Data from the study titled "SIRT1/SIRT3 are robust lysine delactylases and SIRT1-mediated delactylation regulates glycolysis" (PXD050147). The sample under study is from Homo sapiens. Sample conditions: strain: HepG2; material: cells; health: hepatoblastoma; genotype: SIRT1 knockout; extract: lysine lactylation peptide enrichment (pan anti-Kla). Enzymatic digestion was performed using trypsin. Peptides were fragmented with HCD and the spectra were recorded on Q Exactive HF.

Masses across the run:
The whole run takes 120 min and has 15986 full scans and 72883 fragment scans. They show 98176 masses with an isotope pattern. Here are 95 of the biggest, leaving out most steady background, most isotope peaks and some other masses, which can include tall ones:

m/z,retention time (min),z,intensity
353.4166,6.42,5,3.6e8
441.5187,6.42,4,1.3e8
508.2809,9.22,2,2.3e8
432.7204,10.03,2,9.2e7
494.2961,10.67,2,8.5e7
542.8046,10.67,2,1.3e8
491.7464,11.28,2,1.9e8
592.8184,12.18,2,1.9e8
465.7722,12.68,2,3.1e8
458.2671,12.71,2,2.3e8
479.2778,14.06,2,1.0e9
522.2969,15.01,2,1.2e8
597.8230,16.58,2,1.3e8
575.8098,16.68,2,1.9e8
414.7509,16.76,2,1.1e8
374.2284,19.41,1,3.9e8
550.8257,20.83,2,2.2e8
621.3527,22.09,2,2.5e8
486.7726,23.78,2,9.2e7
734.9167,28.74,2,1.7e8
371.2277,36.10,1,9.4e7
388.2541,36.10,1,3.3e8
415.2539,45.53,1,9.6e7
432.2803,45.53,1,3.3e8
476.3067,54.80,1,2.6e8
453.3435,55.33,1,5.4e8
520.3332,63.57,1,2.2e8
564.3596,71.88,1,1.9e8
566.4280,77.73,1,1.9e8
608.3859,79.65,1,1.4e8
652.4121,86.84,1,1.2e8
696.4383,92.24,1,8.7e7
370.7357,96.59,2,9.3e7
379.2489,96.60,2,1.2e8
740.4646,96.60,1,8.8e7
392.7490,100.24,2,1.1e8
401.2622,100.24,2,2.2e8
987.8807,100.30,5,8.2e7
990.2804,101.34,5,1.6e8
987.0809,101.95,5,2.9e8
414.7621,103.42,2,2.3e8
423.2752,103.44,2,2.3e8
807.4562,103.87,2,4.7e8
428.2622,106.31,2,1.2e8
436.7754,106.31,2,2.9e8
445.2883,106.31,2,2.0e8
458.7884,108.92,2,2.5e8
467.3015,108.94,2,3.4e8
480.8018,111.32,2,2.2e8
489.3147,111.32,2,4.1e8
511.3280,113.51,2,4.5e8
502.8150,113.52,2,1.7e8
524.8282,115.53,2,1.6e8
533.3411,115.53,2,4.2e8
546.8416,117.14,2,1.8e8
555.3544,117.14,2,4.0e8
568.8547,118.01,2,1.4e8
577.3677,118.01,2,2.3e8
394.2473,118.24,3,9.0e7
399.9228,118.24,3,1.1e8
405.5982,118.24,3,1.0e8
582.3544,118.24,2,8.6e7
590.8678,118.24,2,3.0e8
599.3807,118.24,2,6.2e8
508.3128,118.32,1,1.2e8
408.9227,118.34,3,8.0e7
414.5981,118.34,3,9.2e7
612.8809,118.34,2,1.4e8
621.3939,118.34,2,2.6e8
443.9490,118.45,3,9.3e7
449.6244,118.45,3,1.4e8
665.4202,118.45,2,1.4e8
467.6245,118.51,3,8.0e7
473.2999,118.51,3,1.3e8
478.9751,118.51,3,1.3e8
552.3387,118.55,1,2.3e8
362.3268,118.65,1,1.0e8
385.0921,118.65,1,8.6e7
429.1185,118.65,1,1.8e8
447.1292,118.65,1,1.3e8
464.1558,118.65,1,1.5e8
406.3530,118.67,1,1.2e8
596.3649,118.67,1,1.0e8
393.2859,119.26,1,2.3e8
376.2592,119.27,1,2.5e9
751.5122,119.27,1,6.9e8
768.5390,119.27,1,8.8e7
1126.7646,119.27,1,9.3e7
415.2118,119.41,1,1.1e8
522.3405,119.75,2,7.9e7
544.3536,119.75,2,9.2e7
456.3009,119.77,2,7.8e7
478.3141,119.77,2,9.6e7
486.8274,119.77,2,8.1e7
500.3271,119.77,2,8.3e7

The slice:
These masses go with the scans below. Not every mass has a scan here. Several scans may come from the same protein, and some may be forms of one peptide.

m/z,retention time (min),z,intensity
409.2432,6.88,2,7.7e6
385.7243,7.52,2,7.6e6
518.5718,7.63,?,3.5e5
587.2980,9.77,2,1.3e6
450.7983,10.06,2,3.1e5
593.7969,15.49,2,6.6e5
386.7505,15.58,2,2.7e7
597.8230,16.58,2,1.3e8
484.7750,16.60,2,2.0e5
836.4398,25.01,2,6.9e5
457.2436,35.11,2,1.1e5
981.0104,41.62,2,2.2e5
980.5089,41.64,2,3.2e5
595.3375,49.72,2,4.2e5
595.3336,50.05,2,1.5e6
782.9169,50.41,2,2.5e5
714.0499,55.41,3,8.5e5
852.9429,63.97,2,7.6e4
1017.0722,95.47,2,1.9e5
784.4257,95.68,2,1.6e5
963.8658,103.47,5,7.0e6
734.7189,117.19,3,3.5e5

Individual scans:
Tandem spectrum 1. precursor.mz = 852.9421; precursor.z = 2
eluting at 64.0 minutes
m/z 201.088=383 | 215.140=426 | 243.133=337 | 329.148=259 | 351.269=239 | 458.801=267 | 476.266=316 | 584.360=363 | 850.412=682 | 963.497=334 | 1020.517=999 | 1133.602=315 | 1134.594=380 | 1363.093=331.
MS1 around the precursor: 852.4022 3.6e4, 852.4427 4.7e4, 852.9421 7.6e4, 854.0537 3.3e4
Likeliest peptide: ELAEQLGLSTGEK[Lactyl]EK isolated at M+1 - very low, 35%; alternatively anything else - moderate, 65%
Protein: Eukaryotic translation initiation factor 3 subunit G (EIF3G, O75821), if the peptide is right
Matched peaks:
  201.088 AE internal
  215.140 a2
  243.133 b2
  476.266 y3
  850.412 y7
  963.497 y8
  1020.517 y9
  1133.602 y10

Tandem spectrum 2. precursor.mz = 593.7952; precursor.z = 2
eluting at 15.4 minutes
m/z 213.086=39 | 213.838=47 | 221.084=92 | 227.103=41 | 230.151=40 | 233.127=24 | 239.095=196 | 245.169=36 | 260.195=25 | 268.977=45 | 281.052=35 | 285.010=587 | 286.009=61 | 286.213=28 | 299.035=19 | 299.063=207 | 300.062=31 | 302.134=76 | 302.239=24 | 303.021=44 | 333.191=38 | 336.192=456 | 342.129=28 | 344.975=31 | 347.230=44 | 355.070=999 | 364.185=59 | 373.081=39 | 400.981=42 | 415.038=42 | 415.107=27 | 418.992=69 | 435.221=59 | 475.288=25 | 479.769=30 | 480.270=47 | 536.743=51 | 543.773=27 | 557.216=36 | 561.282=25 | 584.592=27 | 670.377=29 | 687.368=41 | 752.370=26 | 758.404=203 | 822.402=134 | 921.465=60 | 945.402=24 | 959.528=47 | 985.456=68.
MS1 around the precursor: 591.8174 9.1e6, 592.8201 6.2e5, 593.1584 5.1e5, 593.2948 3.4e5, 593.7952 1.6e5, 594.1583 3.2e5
Likeliest peptide: K[Lactyl]YAM[Oxidation]EQSIK isolated at M+1 - moderate, 70%; alternatively anything else - very low, 30%
Protein: Poly(U)-binding-splicing factor PUF60 (PUF60, Q9UHX1), if the peptide is right
Matched peaks:
  260.195 y2
  336.192 a2
  347.230 y3
  364.185 b2
  435.221 b3
  475.288 y4
  687.368 y6-CH4SO
  758.404 y7-CH4SO
  822.402 y7
  921.465 y8-CH4SO
  985.456 y8

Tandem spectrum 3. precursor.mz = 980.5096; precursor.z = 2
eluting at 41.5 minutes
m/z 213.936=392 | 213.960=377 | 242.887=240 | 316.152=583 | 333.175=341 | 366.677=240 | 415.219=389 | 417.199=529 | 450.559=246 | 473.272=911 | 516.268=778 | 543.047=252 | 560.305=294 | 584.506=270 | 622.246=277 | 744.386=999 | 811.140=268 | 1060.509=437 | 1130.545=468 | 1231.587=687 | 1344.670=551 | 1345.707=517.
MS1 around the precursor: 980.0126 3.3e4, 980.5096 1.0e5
Likeliest peptide: VTDK[Lactyl]VLTANSNPSSPSAAK isolated at M+1 - low, 40%; alternatively anything else - low, 60%
Protein: MRG/MORF4L-binding protein (MRGBP, Q9NV56), if the peptide is right
Matched peaks:
  316.152 b3
  415.219 DK[Lactyl]V internal
  417.199 TDK[Lactyl] internal
  473.272 y5
  516.268 b4
  560.305 y6
  744.386 y8
  1130.545 y12
  1231.587 y13
  1344.670 y14

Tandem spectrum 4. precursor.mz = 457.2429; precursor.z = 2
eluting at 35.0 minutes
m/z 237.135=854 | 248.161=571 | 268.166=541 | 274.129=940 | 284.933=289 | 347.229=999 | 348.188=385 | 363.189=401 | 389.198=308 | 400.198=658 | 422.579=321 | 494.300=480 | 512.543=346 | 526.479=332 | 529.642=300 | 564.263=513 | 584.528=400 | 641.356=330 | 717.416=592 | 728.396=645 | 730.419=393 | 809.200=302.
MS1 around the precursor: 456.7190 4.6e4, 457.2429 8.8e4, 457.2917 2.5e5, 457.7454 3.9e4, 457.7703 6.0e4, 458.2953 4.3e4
Likeliest peptide: NASFFK[Lactyl]K - moderate, 80%; alternatively NASFFKK[Lactyl] - very low, 10%
Protein: Bromodomain and WD repeat-containing protein 1 (BRWD1, Q9NSI6)
Matched peaks (first sequence):
  347.229 y2
  494.300 y3
  641.356 y4
  728.396 y5

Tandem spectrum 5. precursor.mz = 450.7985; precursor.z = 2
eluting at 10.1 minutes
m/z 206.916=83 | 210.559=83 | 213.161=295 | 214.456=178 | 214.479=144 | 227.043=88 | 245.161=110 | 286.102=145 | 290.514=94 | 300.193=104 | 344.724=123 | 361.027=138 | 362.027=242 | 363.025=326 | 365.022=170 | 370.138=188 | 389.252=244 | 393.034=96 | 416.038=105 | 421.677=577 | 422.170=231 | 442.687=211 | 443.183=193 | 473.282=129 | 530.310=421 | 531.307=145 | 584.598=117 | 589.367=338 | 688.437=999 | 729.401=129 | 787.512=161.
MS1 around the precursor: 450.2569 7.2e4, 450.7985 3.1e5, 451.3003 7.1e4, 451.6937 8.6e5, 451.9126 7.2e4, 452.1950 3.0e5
Likeliest peptide: LVVK[Lactyl]GGKK - moderate, 70%; alternatively anything else - very low, 30%
Protein: Large ribosomal subunit protein eL22 (RPL22, P35268), if the peptide is right
Matched peaks:
  213.161 b2
  344.724 y6++
  389.252 y4
  589.367 y5
  688.437 y6
  787.512 y7

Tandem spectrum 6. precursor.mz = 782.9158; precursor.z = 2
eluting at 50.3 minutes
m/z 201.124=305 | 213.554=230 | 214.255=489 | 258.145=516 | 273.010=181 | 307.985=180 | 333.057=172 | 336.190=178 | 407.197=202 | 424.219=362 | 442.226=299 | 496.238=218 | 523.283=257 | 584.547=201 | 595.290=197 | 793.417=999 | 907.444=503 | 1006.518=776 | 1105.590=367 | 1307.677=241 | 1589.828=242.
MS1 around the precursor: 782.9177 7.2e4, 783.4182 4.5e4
Likeliest peptide: SAVTTVVNPK[Lactyl]YEGK - low, 40%; alternatively anything else - low, 60%
Protein: Integrin beta-1 (ITGB1, P05556), if the peptide is right
Matched peaks:
  201.124 VT internal
  258.145 b3
  442.226 b5-H2O
  496.238 y4
  793.417 y6
  907.444 y7
  1006.518 y8
  1105.590 y9
  1307.677 y11

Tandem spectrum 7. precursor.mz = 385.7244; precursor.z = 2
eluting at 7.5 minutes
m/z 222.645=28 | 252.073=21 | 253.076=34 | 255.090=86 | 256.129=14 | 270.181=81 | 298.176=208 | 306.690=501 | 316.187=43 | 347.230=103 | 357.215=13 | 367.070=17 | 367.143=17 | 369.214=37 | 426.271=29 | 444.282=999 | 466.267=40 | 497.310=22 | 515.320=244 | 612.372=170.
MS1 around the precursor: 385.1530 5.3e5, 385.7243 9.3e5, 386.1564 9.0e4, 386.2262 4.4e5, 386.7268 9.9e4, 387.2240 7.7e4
Likeliest peptide: SAPAPK[Lactyl]K - moderate, 65%; alternatively SAPAPKK[Lactyl] - very low, 10%; alternatively anything else - very low, 25%
Protein: Histone H2B type 1-D (H2BC5, P58876) (or a close relative), if the peptide is right
Matched peaks (first sequence):
  256.129 b3
  298.176 y5-NH3++
  306.690 y5++
  347.230 y2
  369.214 APK[Lactyl] internal
  426.271 y3-H2O
  444.282 y3
  466.267 PAPK[Lactyl] internal
  497.310 y4-H2O
  515.320 y4
  612.372 y5

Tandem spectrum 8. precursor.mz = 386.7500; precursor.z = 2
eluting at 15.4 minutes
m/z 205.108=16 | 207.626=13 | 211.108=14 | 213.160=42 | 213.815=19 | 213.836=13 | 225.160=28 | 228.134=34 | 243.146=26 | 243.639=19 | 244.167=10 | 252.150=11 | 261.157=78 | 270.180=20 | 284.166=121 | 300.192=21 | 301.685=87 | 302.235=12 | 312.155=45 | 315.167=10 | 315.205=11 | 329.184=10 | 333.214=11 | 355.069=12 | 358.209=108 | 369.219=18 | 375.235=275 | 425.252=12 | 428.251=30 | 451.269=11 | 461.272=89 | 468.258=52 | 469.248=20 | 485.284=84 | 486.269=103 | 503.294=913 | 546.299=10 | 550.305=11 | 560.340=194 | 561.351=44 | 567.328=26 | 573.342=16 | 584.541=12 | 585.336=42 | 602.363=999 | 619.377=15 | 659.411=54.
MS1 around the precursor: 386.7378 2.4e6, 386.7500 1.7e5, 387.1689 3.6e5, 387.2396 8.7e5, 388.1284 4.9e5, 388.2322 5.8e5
Likeliest peptide: LVVK[Lactyl]GGK - low, 40%; alternatively anything else - low, 60%
Protein: Large ribosomal subunit protein eL22 (RPL22, P35268), if the peptide is right
Matched peaks:
  213.160 b2
  243.146 y3-H2O
  261.157 y3
  461.272 y4
  560.340 y5
  659.411 y6

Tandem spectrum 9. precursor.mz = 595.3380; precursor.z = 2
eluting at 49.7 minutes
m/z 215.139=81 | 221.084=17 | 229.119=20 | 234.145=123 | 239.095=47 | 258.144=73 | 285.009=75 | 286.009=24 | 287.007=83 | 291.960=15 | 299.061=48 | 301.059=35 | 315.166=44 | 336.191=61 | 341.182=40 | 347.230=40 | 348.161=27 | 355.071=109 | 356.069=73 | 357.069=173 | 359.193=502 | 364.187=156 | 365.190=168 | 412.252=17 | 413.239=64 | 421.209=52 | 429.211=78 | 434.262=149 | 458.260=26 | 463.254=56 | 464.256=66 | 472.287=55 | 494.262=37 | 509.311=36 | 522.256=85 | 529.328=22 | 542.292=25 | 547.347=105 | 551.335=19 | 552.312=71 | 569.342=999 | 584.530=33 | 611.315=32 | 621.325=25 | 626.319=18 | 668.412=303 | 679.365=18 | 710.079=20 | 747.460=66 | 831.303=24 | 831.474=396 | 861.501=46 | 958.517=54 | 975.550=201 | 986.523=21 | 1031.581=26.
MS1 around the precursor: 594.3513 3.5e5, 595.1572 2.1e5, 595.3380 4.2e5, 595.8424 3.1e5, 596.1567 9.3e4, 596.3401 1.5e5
Likeliest peptide: TGK[Lactyl]YVPPSLR - moderate, 75%; alternatively anything else - very low, 25%
Protein: Eukaryotic translation initiation factor 3 subunit G (EIF3G, O75821), if the peptide is right
Matched peaks:
  258.144 GK[Lactyl] internal
  336.191 K[Lactyl]Y-CO internal
  341.182 b3-H2O
  359.193 b3
  364.187 K[Lactyl]Y internal
  421.209 GK[Lactyl]Y internal
  463.254 K[Lactyl]YV internal
  472.287 y4
  494.262 a4
  522.256 b4
  551.335 y5-H2O
  552.312 y5-NH3
  569.342 y5
  621.325 b5
  668.412 y6
  831.474 y7
  1031.581 y8

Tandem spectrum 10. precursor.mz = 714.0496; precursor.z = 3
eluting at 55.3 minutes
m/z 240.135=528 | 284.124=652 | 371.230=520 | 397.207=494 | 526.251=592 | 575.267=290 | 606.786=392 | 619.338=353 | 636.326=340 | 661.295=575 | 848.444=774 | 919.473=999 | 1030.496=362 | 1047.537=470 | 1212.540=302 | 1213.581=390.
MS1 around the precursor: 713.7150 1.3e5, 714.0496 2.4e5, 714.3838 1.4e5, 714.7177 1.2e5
Likeliest peptide: EKLPGELEPVQATQNK[Lactyl]TGK isolated at M+1 - low, 40%; alternatively anything else - low, 60%
Protein: Eukaryotic translation initiation factor 3 subunit G (EIF3G, O75821), if the peptide is right
Matched peaks:
  240.135 b2-H2O
  284.124 PGE internal
  371.230 b3
  397.207 LPGE internal
  526.251 PGELE internal
  619.338 y5
  636.326 b6-H2O
  848.444 y7
  919.473 y8
  1047.537 y9

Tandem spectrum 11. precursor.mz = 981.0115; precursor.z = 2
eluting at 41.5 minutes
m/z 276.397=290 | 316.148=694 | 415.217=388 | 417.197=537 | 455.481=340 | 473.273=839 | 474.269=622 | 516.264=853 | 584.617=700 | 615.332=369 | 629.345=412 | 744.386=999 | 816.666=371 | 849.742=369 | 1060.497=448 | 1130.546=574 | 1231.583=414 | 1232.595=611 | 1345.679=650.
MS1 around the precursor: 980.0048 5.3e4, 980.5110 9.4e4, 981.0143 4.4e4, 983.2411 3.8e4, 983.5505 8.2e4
Likeliest peptide: VTDK[Lactyl]VLTANSNPSSPSAAK isolated at M+2 - low, 40%; alternatively anything else - low, 60%
Protein: MRG/MORF4L-binding protein (MRGBP, Q9NV56), if the peptide is right
Matched peaks:
  316.148 b3
  415.217 DK[Lactyl]V internal
  417.197 TDK[Lactyl] internal
  473.273 y5
  516.264 b4
  615.332 b5
  744.386 y8
  1130.546 y12
  1231.583 y13
  1232.595 y13 isotope

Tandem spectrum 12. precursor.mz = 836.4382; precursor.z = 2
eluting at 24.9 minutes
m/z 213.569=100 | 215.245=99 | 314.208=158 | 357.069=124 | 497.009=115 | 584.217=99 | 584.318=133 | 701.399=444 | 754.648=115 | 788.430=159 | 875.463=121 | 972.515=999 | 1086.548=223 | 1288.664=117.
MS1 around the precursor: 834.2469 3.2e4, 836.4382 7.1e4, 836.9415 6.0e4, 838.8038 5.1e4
Likeliest peptide: VLTANSNPSSPSAAK[Lactyl]R - low, 40%; alternatively anything else - low, 60%
Protein: MRG/MORF4L-binding protein (MRGBP, Q9NV56), if the peptide is right
Matched peaks:
  314.208 b3
  701.399 y6
  788.430 y7
  875.463 y8
  972.515 y9
  1086.548 y10

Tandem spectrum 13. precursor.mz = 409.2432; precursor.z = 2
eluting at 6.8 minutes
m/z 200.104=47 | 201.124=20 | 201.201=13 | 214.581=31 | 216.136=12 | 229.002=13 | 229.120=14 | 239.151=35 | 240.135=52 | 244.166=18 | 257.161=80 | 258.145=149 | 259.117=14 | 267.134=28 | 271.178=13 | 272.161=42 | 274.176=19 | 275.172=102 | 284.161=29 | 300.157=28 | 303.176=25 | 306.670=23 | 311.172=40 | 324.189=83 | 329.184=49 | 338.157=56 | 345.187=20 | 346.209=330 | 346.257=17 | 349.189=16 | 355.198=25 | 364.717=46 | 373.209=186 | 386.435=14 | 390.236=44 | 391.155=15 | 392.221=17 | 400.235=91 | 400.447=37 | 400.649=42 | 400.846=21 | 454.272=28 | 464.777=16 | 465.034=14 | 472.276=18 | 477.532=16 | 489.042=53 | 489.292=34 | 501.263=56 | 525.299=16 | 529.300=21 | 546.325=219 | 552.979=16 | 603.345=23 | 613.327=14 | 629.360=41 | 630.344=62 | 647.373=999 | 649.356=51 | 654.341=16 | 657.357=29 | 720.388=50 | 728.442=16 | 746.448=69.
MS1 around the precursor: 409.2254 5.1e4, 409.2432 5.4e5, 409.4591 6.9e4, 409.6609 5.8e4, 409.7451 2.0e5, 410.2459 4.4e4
Likeliest peptide: AVTK[Lactyl]AQK - moderate, 75%; alternatively anything else - very low, 25%
Protein: Histone H2B type 1-D (H2BC5, P58876) (or a close relative), if the peptide is right
Matched peaks:
  200.104 AQ internal
  201.124 VT internal
  244.166 a3
  257.161 y2-H2O
  258.145 y2-NH3
  272.161 b3
  275.172 y2
  324.189 y5++
  329.184 y3-NH3
  346.209 y3
  355.198 TK[Lactyl]A-H2O internal
  364.717 y6-H2O++
  373.209 TK[Lactyl]A internal
  400.235 parent-H2O++
  472.276 b4
  525.299 b5-H2O
  529.300 y4-NH3
  546.325 y4
  629.360 y5-H2O
  630.344 y5-NH3
  647.373 y5
  654.341 b6-NH3
  746.448 y6

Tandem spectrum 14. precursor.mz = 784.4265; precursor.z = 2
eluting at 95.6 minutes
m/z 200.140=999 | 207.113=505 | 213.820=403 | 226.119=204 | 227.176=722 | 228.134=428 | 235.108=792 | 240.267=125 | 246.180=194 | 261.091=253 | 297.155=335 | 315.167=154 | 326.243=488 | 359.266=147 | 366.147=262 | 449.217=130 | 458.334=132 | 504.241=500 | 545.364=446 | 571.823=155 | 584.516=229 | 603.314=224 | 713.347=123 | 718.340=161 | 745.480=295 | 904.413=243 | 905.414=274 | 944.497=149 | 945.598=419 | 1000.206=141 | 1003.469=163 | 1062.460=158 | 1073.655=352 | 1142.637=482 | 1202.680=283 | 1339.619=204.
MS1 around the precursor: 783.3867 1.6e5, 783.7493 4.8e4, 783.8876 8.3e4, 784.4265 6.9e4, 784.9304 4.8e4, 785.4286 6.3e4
Likeliest peptide: YAMEQSIK[Lactyl]SVLVK - moderate, 75%; alternatively anything else - very low, 25%
Protein: Poly(U)-binding-splicing factor PUF60 (PUF60, Q9UHX1), if the peptide is right
Matched peaks:
  207.113 a2
  235.108 b2
  246.180 y2
  359.266 y3
  366.147 b3
  458.334 y4
  545.364 y5
  745.480 y6
  945.598 y8
  1073.655 y9

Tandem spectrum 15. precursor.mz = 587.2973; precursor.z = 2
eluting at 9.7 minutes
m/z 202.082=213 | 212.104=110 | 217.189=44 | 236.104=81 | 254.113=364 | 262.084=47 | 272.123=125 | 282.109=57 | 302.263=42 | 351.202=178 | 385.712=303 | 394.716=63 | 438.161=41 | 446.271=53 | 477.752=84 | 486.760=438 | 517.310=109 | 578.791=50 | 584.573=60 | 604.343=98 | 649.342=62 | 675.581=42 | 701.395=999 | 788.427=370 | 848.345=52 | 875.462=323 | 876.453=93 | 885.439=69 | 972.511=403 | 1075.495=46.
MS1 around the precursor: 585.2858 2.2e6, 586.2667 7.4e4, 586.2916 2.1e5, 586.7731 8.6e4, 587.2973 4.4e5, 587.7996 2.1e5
Likeliest peptide: SNPSSPSAAK[Lactyl]R - high, 90%
Protein: MRG/MORF4L-binding protein (MRGBP, Q9NV56)
Matched peaks:
  202.082 b2
  212.104 NP internal
  254.113 PSS-H2O internal
  272.123 PSS internal
  282.109 b3-NH3
  351.202 y6++
  385.712 y7-H2O++
  394.716 y7++
  446.271 y3
  477.752 y9-H2O++
  486.760 y9++
  517.310 y4
  604.343 y5
  701.395 y6
  788.427 y7
  875.462 y8
  972.511 y9

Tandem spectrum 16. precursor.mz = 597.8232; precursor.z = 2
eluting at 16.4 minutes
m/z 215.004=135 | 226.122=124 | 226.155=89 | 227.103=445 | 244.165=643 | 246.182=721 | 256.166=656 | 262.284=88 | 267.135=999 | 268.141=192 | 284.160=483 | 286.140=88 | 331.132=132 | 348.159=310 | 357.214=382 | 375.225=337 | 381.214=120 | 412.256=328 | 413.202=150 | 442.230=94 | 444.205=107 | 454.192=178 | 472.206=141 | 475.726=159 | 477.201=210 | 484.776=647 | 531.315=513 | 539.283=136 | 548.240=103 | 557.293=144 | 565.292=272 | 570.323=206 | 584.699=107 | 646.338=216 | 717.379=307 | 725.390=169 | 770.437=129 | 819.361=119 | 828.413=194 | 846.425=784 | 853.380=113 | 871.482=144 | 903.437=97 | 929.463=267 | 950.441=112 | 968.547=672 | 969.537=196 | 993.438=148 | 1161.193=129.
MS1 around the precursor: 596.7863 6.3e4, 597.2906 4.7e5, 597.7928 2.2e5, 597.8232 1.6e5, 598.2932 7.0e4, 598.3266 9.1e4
Likeliest peptide: PEPTK[Lactyl]SAPAPK - high, 90%
Protein: Histone H2B type 1-D (H2BC5, P58876)
Matched peaks:
  226.155 y2-H2O
  227.103 b2
  244.165 y2
  348.159 b6-NH3++
  412.256 y4
  484.776 y9++
  557.293 PTK[Lactyl]SA internal
  570.323 y6
  770.437 y7
  871.482 y8
  968.547 y9

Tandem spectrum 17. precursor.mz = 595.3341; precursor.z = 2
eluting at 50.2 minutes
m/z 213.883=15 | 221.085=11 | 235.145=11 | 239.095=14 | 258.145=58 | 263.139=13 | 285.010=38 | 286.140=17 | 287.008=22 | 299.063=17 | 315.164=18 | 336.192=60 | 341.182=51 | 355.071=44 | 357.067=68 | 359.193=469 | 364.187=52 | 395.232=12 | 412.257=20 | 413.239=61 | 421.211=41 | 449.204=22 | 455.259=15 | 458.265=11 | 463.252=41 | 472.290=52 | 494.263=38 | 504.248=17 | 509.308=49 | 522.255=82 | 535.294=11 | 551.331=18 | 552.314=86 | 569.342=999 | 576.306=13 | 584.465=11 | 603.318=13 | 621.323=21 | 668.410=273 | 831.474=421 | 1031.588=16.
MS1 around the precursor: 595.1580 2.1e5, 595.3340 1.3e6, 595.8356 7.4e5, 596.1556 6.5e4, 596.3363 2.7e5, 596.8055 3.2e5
Likeliest peptide: TGK[Lactyl]YVPPSLR - moderate, 75%; alternatively anything else - very low, 25%
Protein: Eukaryotic translation initiation factor 3 subunit G (EIF3G, O75821), if the peptide is right
Matched peaks:
  235.145 YV-CO internal
  258.145 GK[Lactyl] internal
  263.139 YV internal
  336.192 K[Lactyl]Y-CO internal
  341.182 b3-H2O
  359.193 b3
  364.187 K[Lactyl]Y internal
  395.232 PPSL internal
  421.211 GK[Lactyl]Y internal
  455.259 y4-NH3
  463.252 K[Lactyl]YV internal
  472.290 y4
  494.263 a4
  504.248 b4-H2O
  522.255 b4
  551.331 y5-H2O
  552.314 y5-NH3
  569.342 y5
  603.318 b5-H2O
  621.323 b5
  668.410 y6
  831.474 y7
  1031.588 y8

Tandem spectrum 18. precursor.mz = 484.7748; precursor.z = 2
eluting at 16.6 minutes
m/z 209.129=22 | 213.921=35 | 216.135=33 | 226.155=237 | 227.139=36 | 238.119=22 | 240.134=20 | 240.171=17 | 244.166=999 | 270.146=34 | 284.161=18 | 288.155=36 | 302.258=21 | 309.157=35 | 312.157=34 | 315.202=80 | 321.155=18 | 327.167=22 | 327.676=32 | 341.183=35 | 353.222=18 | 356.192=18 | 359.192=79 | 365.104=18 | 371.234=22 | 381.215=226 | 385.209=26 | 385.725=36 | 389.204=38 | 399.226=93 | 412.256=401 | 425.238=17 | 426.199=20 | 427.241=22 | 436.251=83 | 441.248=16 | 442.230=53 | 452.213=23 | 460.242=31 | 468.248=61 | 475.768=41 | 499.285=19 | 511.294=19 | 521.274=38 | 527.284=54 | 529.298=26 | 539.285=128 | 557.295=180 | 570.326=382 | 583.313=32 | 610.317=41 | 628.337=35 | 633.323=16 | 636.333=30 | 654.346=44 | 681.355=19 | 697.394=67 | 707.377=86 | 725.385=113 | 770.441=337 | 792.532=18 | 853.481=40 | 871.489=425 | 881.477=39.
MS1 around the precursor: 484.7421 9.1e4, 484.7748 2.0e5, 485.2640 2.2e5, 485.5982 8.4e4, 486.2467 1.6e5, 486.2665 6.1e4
Compared with scan 16, the neutral mass is about 226.10 Da lighter. The two peak together, so the shorter may have broken off the longer in the ion source. The peaks in common include that scan's y2, y4, y6, y7 and y8.
Likeliest peptide: PTK[Lactyl]SAPAPK - high, 90%
Protein: Histone H2B type 1-D (H2BC5, P58876)
Matched peaks:
  226.155 y2-H2O
  227.139 y2-NH3
  240.134 APA internal
  244.166 y2
  270.146 b5-H2O++
  288.155 K[Lactyl]S internal
  315.202 y3
  327.167 SAPA internal
  327.676 b6++
  341.183 K[Lactyl]SA-H2O internal
  359.192 K[Lactyl]SA internal
  381.215 b3-H2O
  385.725 y7++
  389.204 TK[Lactyl]S internal
  399.226 b3
  412.256 y4
  427.241 y8-H2O++
  436.251 y8++
  460.242 TK[Lactyl]SA internal
  468.248 b4-H2O
  475.768 parent-H2O++
  529.298 a5
  539.285 b5-H2O
  557.295 b5
  570.326 y6
  636.333 b6-H2O
  654.346 b6
  707.377 b7-H2O
  725.385 b7
  770.441 y7
  853.481 y8-H2O
  871.489 y8

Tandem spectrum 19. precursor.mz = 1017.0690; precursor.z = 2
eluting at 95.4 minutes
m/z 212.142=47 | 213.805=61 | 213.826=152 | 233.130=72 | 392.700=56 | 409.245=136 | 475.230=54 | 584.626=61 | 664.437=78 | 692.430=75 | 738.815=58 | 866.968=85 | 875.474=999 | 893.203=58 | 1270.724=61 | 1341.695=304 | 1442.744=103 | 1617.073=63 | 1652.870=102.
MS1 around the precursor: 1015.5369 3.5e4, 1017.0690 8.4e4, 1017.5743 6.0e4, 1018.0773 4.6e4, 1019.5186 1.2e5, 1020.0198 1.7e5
Likeliest peptide: LGLPPLTPEQQEALQK[Lactyl]AK - very low, 30%; alternatively anything else - moderate, 70%
Protein: Poly(U)-binding-splicing factor PUF60 (PUF60, Q9UHX1), if the peptide is right
Matched peaks:
  409.245 PPLT internal
  664.437 a7
  692.430 b7
  875.474 y15++
  1341.695 y11
  1442.744 y12
  1652.870 y14

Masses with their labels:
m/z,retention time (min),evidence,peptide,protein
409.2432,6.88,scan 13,AVTK[Lactyl]AQK (uncertain),"H2BC5 (or a close relative), if the peptide is right"
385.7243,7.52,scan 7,SAPAPK[Lactyl]K (uncertain),"H2BC5 (or a close relative), if the peptide is right"
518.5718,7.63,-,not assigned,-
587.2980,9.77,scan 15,SNPSSPSAAK[Lactyl]R,MRGBP
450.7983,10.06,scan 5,LVVK[Lactyl]GGKK (uncertain),"RPL22, if the peptide is right"
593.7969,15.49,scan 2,K[Lactyl]YAM[Oxidation]EQSIK isolated at M+1 (uncertain),"PUF60, if the peptide is right"
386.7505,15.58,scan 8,LVVK[Lactyl]GGK (only a guess),"RPL22, if the peptide is right"
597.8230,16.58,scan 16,PEPTK[Lactyl]SAPAPK,H2BC5
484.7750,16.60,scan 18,PTK[Lactyl]SAPAPK,H2BC5
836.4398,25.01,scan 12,VLTANSNPSSPSAAK[Lactyl]R (only a guess),"MRGBP, if the peptide is right"
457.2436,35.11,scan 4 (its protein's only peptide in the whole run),NASFFK[Lactyl]K (site uncertain),BRWD1 (rests on one peptide)
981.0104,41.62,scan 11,VTDK[Lactyl]VLTANSNPSSPSAAK isolated at M+2 (only a guess),"MRGBP, if the peptide is right"
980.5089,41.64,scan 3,VTDK[Lactyl]VLTANSNPSSPSAAK isolated at M+1 (only a guess),"MRGBP, if the peptide is right"
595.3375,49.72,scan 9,TGK[Lactyl]YVPPSLR (uncertain),"EIF3G, if the peptide is right"
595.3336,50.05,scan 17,TGK[Lactyl]YVPPSLR (uncertain),"EIF3G, if the peptide is right"
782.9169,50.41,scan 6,SAVTTVVNPK[Lactyl]YEGK (only a guess),"ITGB1, if the peptide is right"
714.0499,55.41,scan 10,EKLPGELEPVQATQNK[Lactyl]TGK isolated at M+1 (only a guess),"EIF3G, if the peptide is right"
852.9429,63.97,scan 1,ELAEQLGLSTGEK[Lactyl]EK isolated at M+1 (only a guess),"EIF3G, if the peptide is right"
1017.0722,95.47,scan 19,LGLPPLTPEQQEALQK[Lactyl]AK (only a guess),"PUF60, if the peptide is right"
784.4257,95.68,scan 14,YAMEQSIK[Lactyl]SVLVK (uncertain),"PUF60, if the peptide is right"
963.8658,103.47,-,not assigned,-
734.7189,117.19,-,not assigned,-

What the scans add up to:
- Scans 16 and 18: 2 peptides of Histone H2B type 1-D (H2BC5, P58876). These scans cover residues 2-12 of its 126 residues. Scans 7 and 13 may belong here too.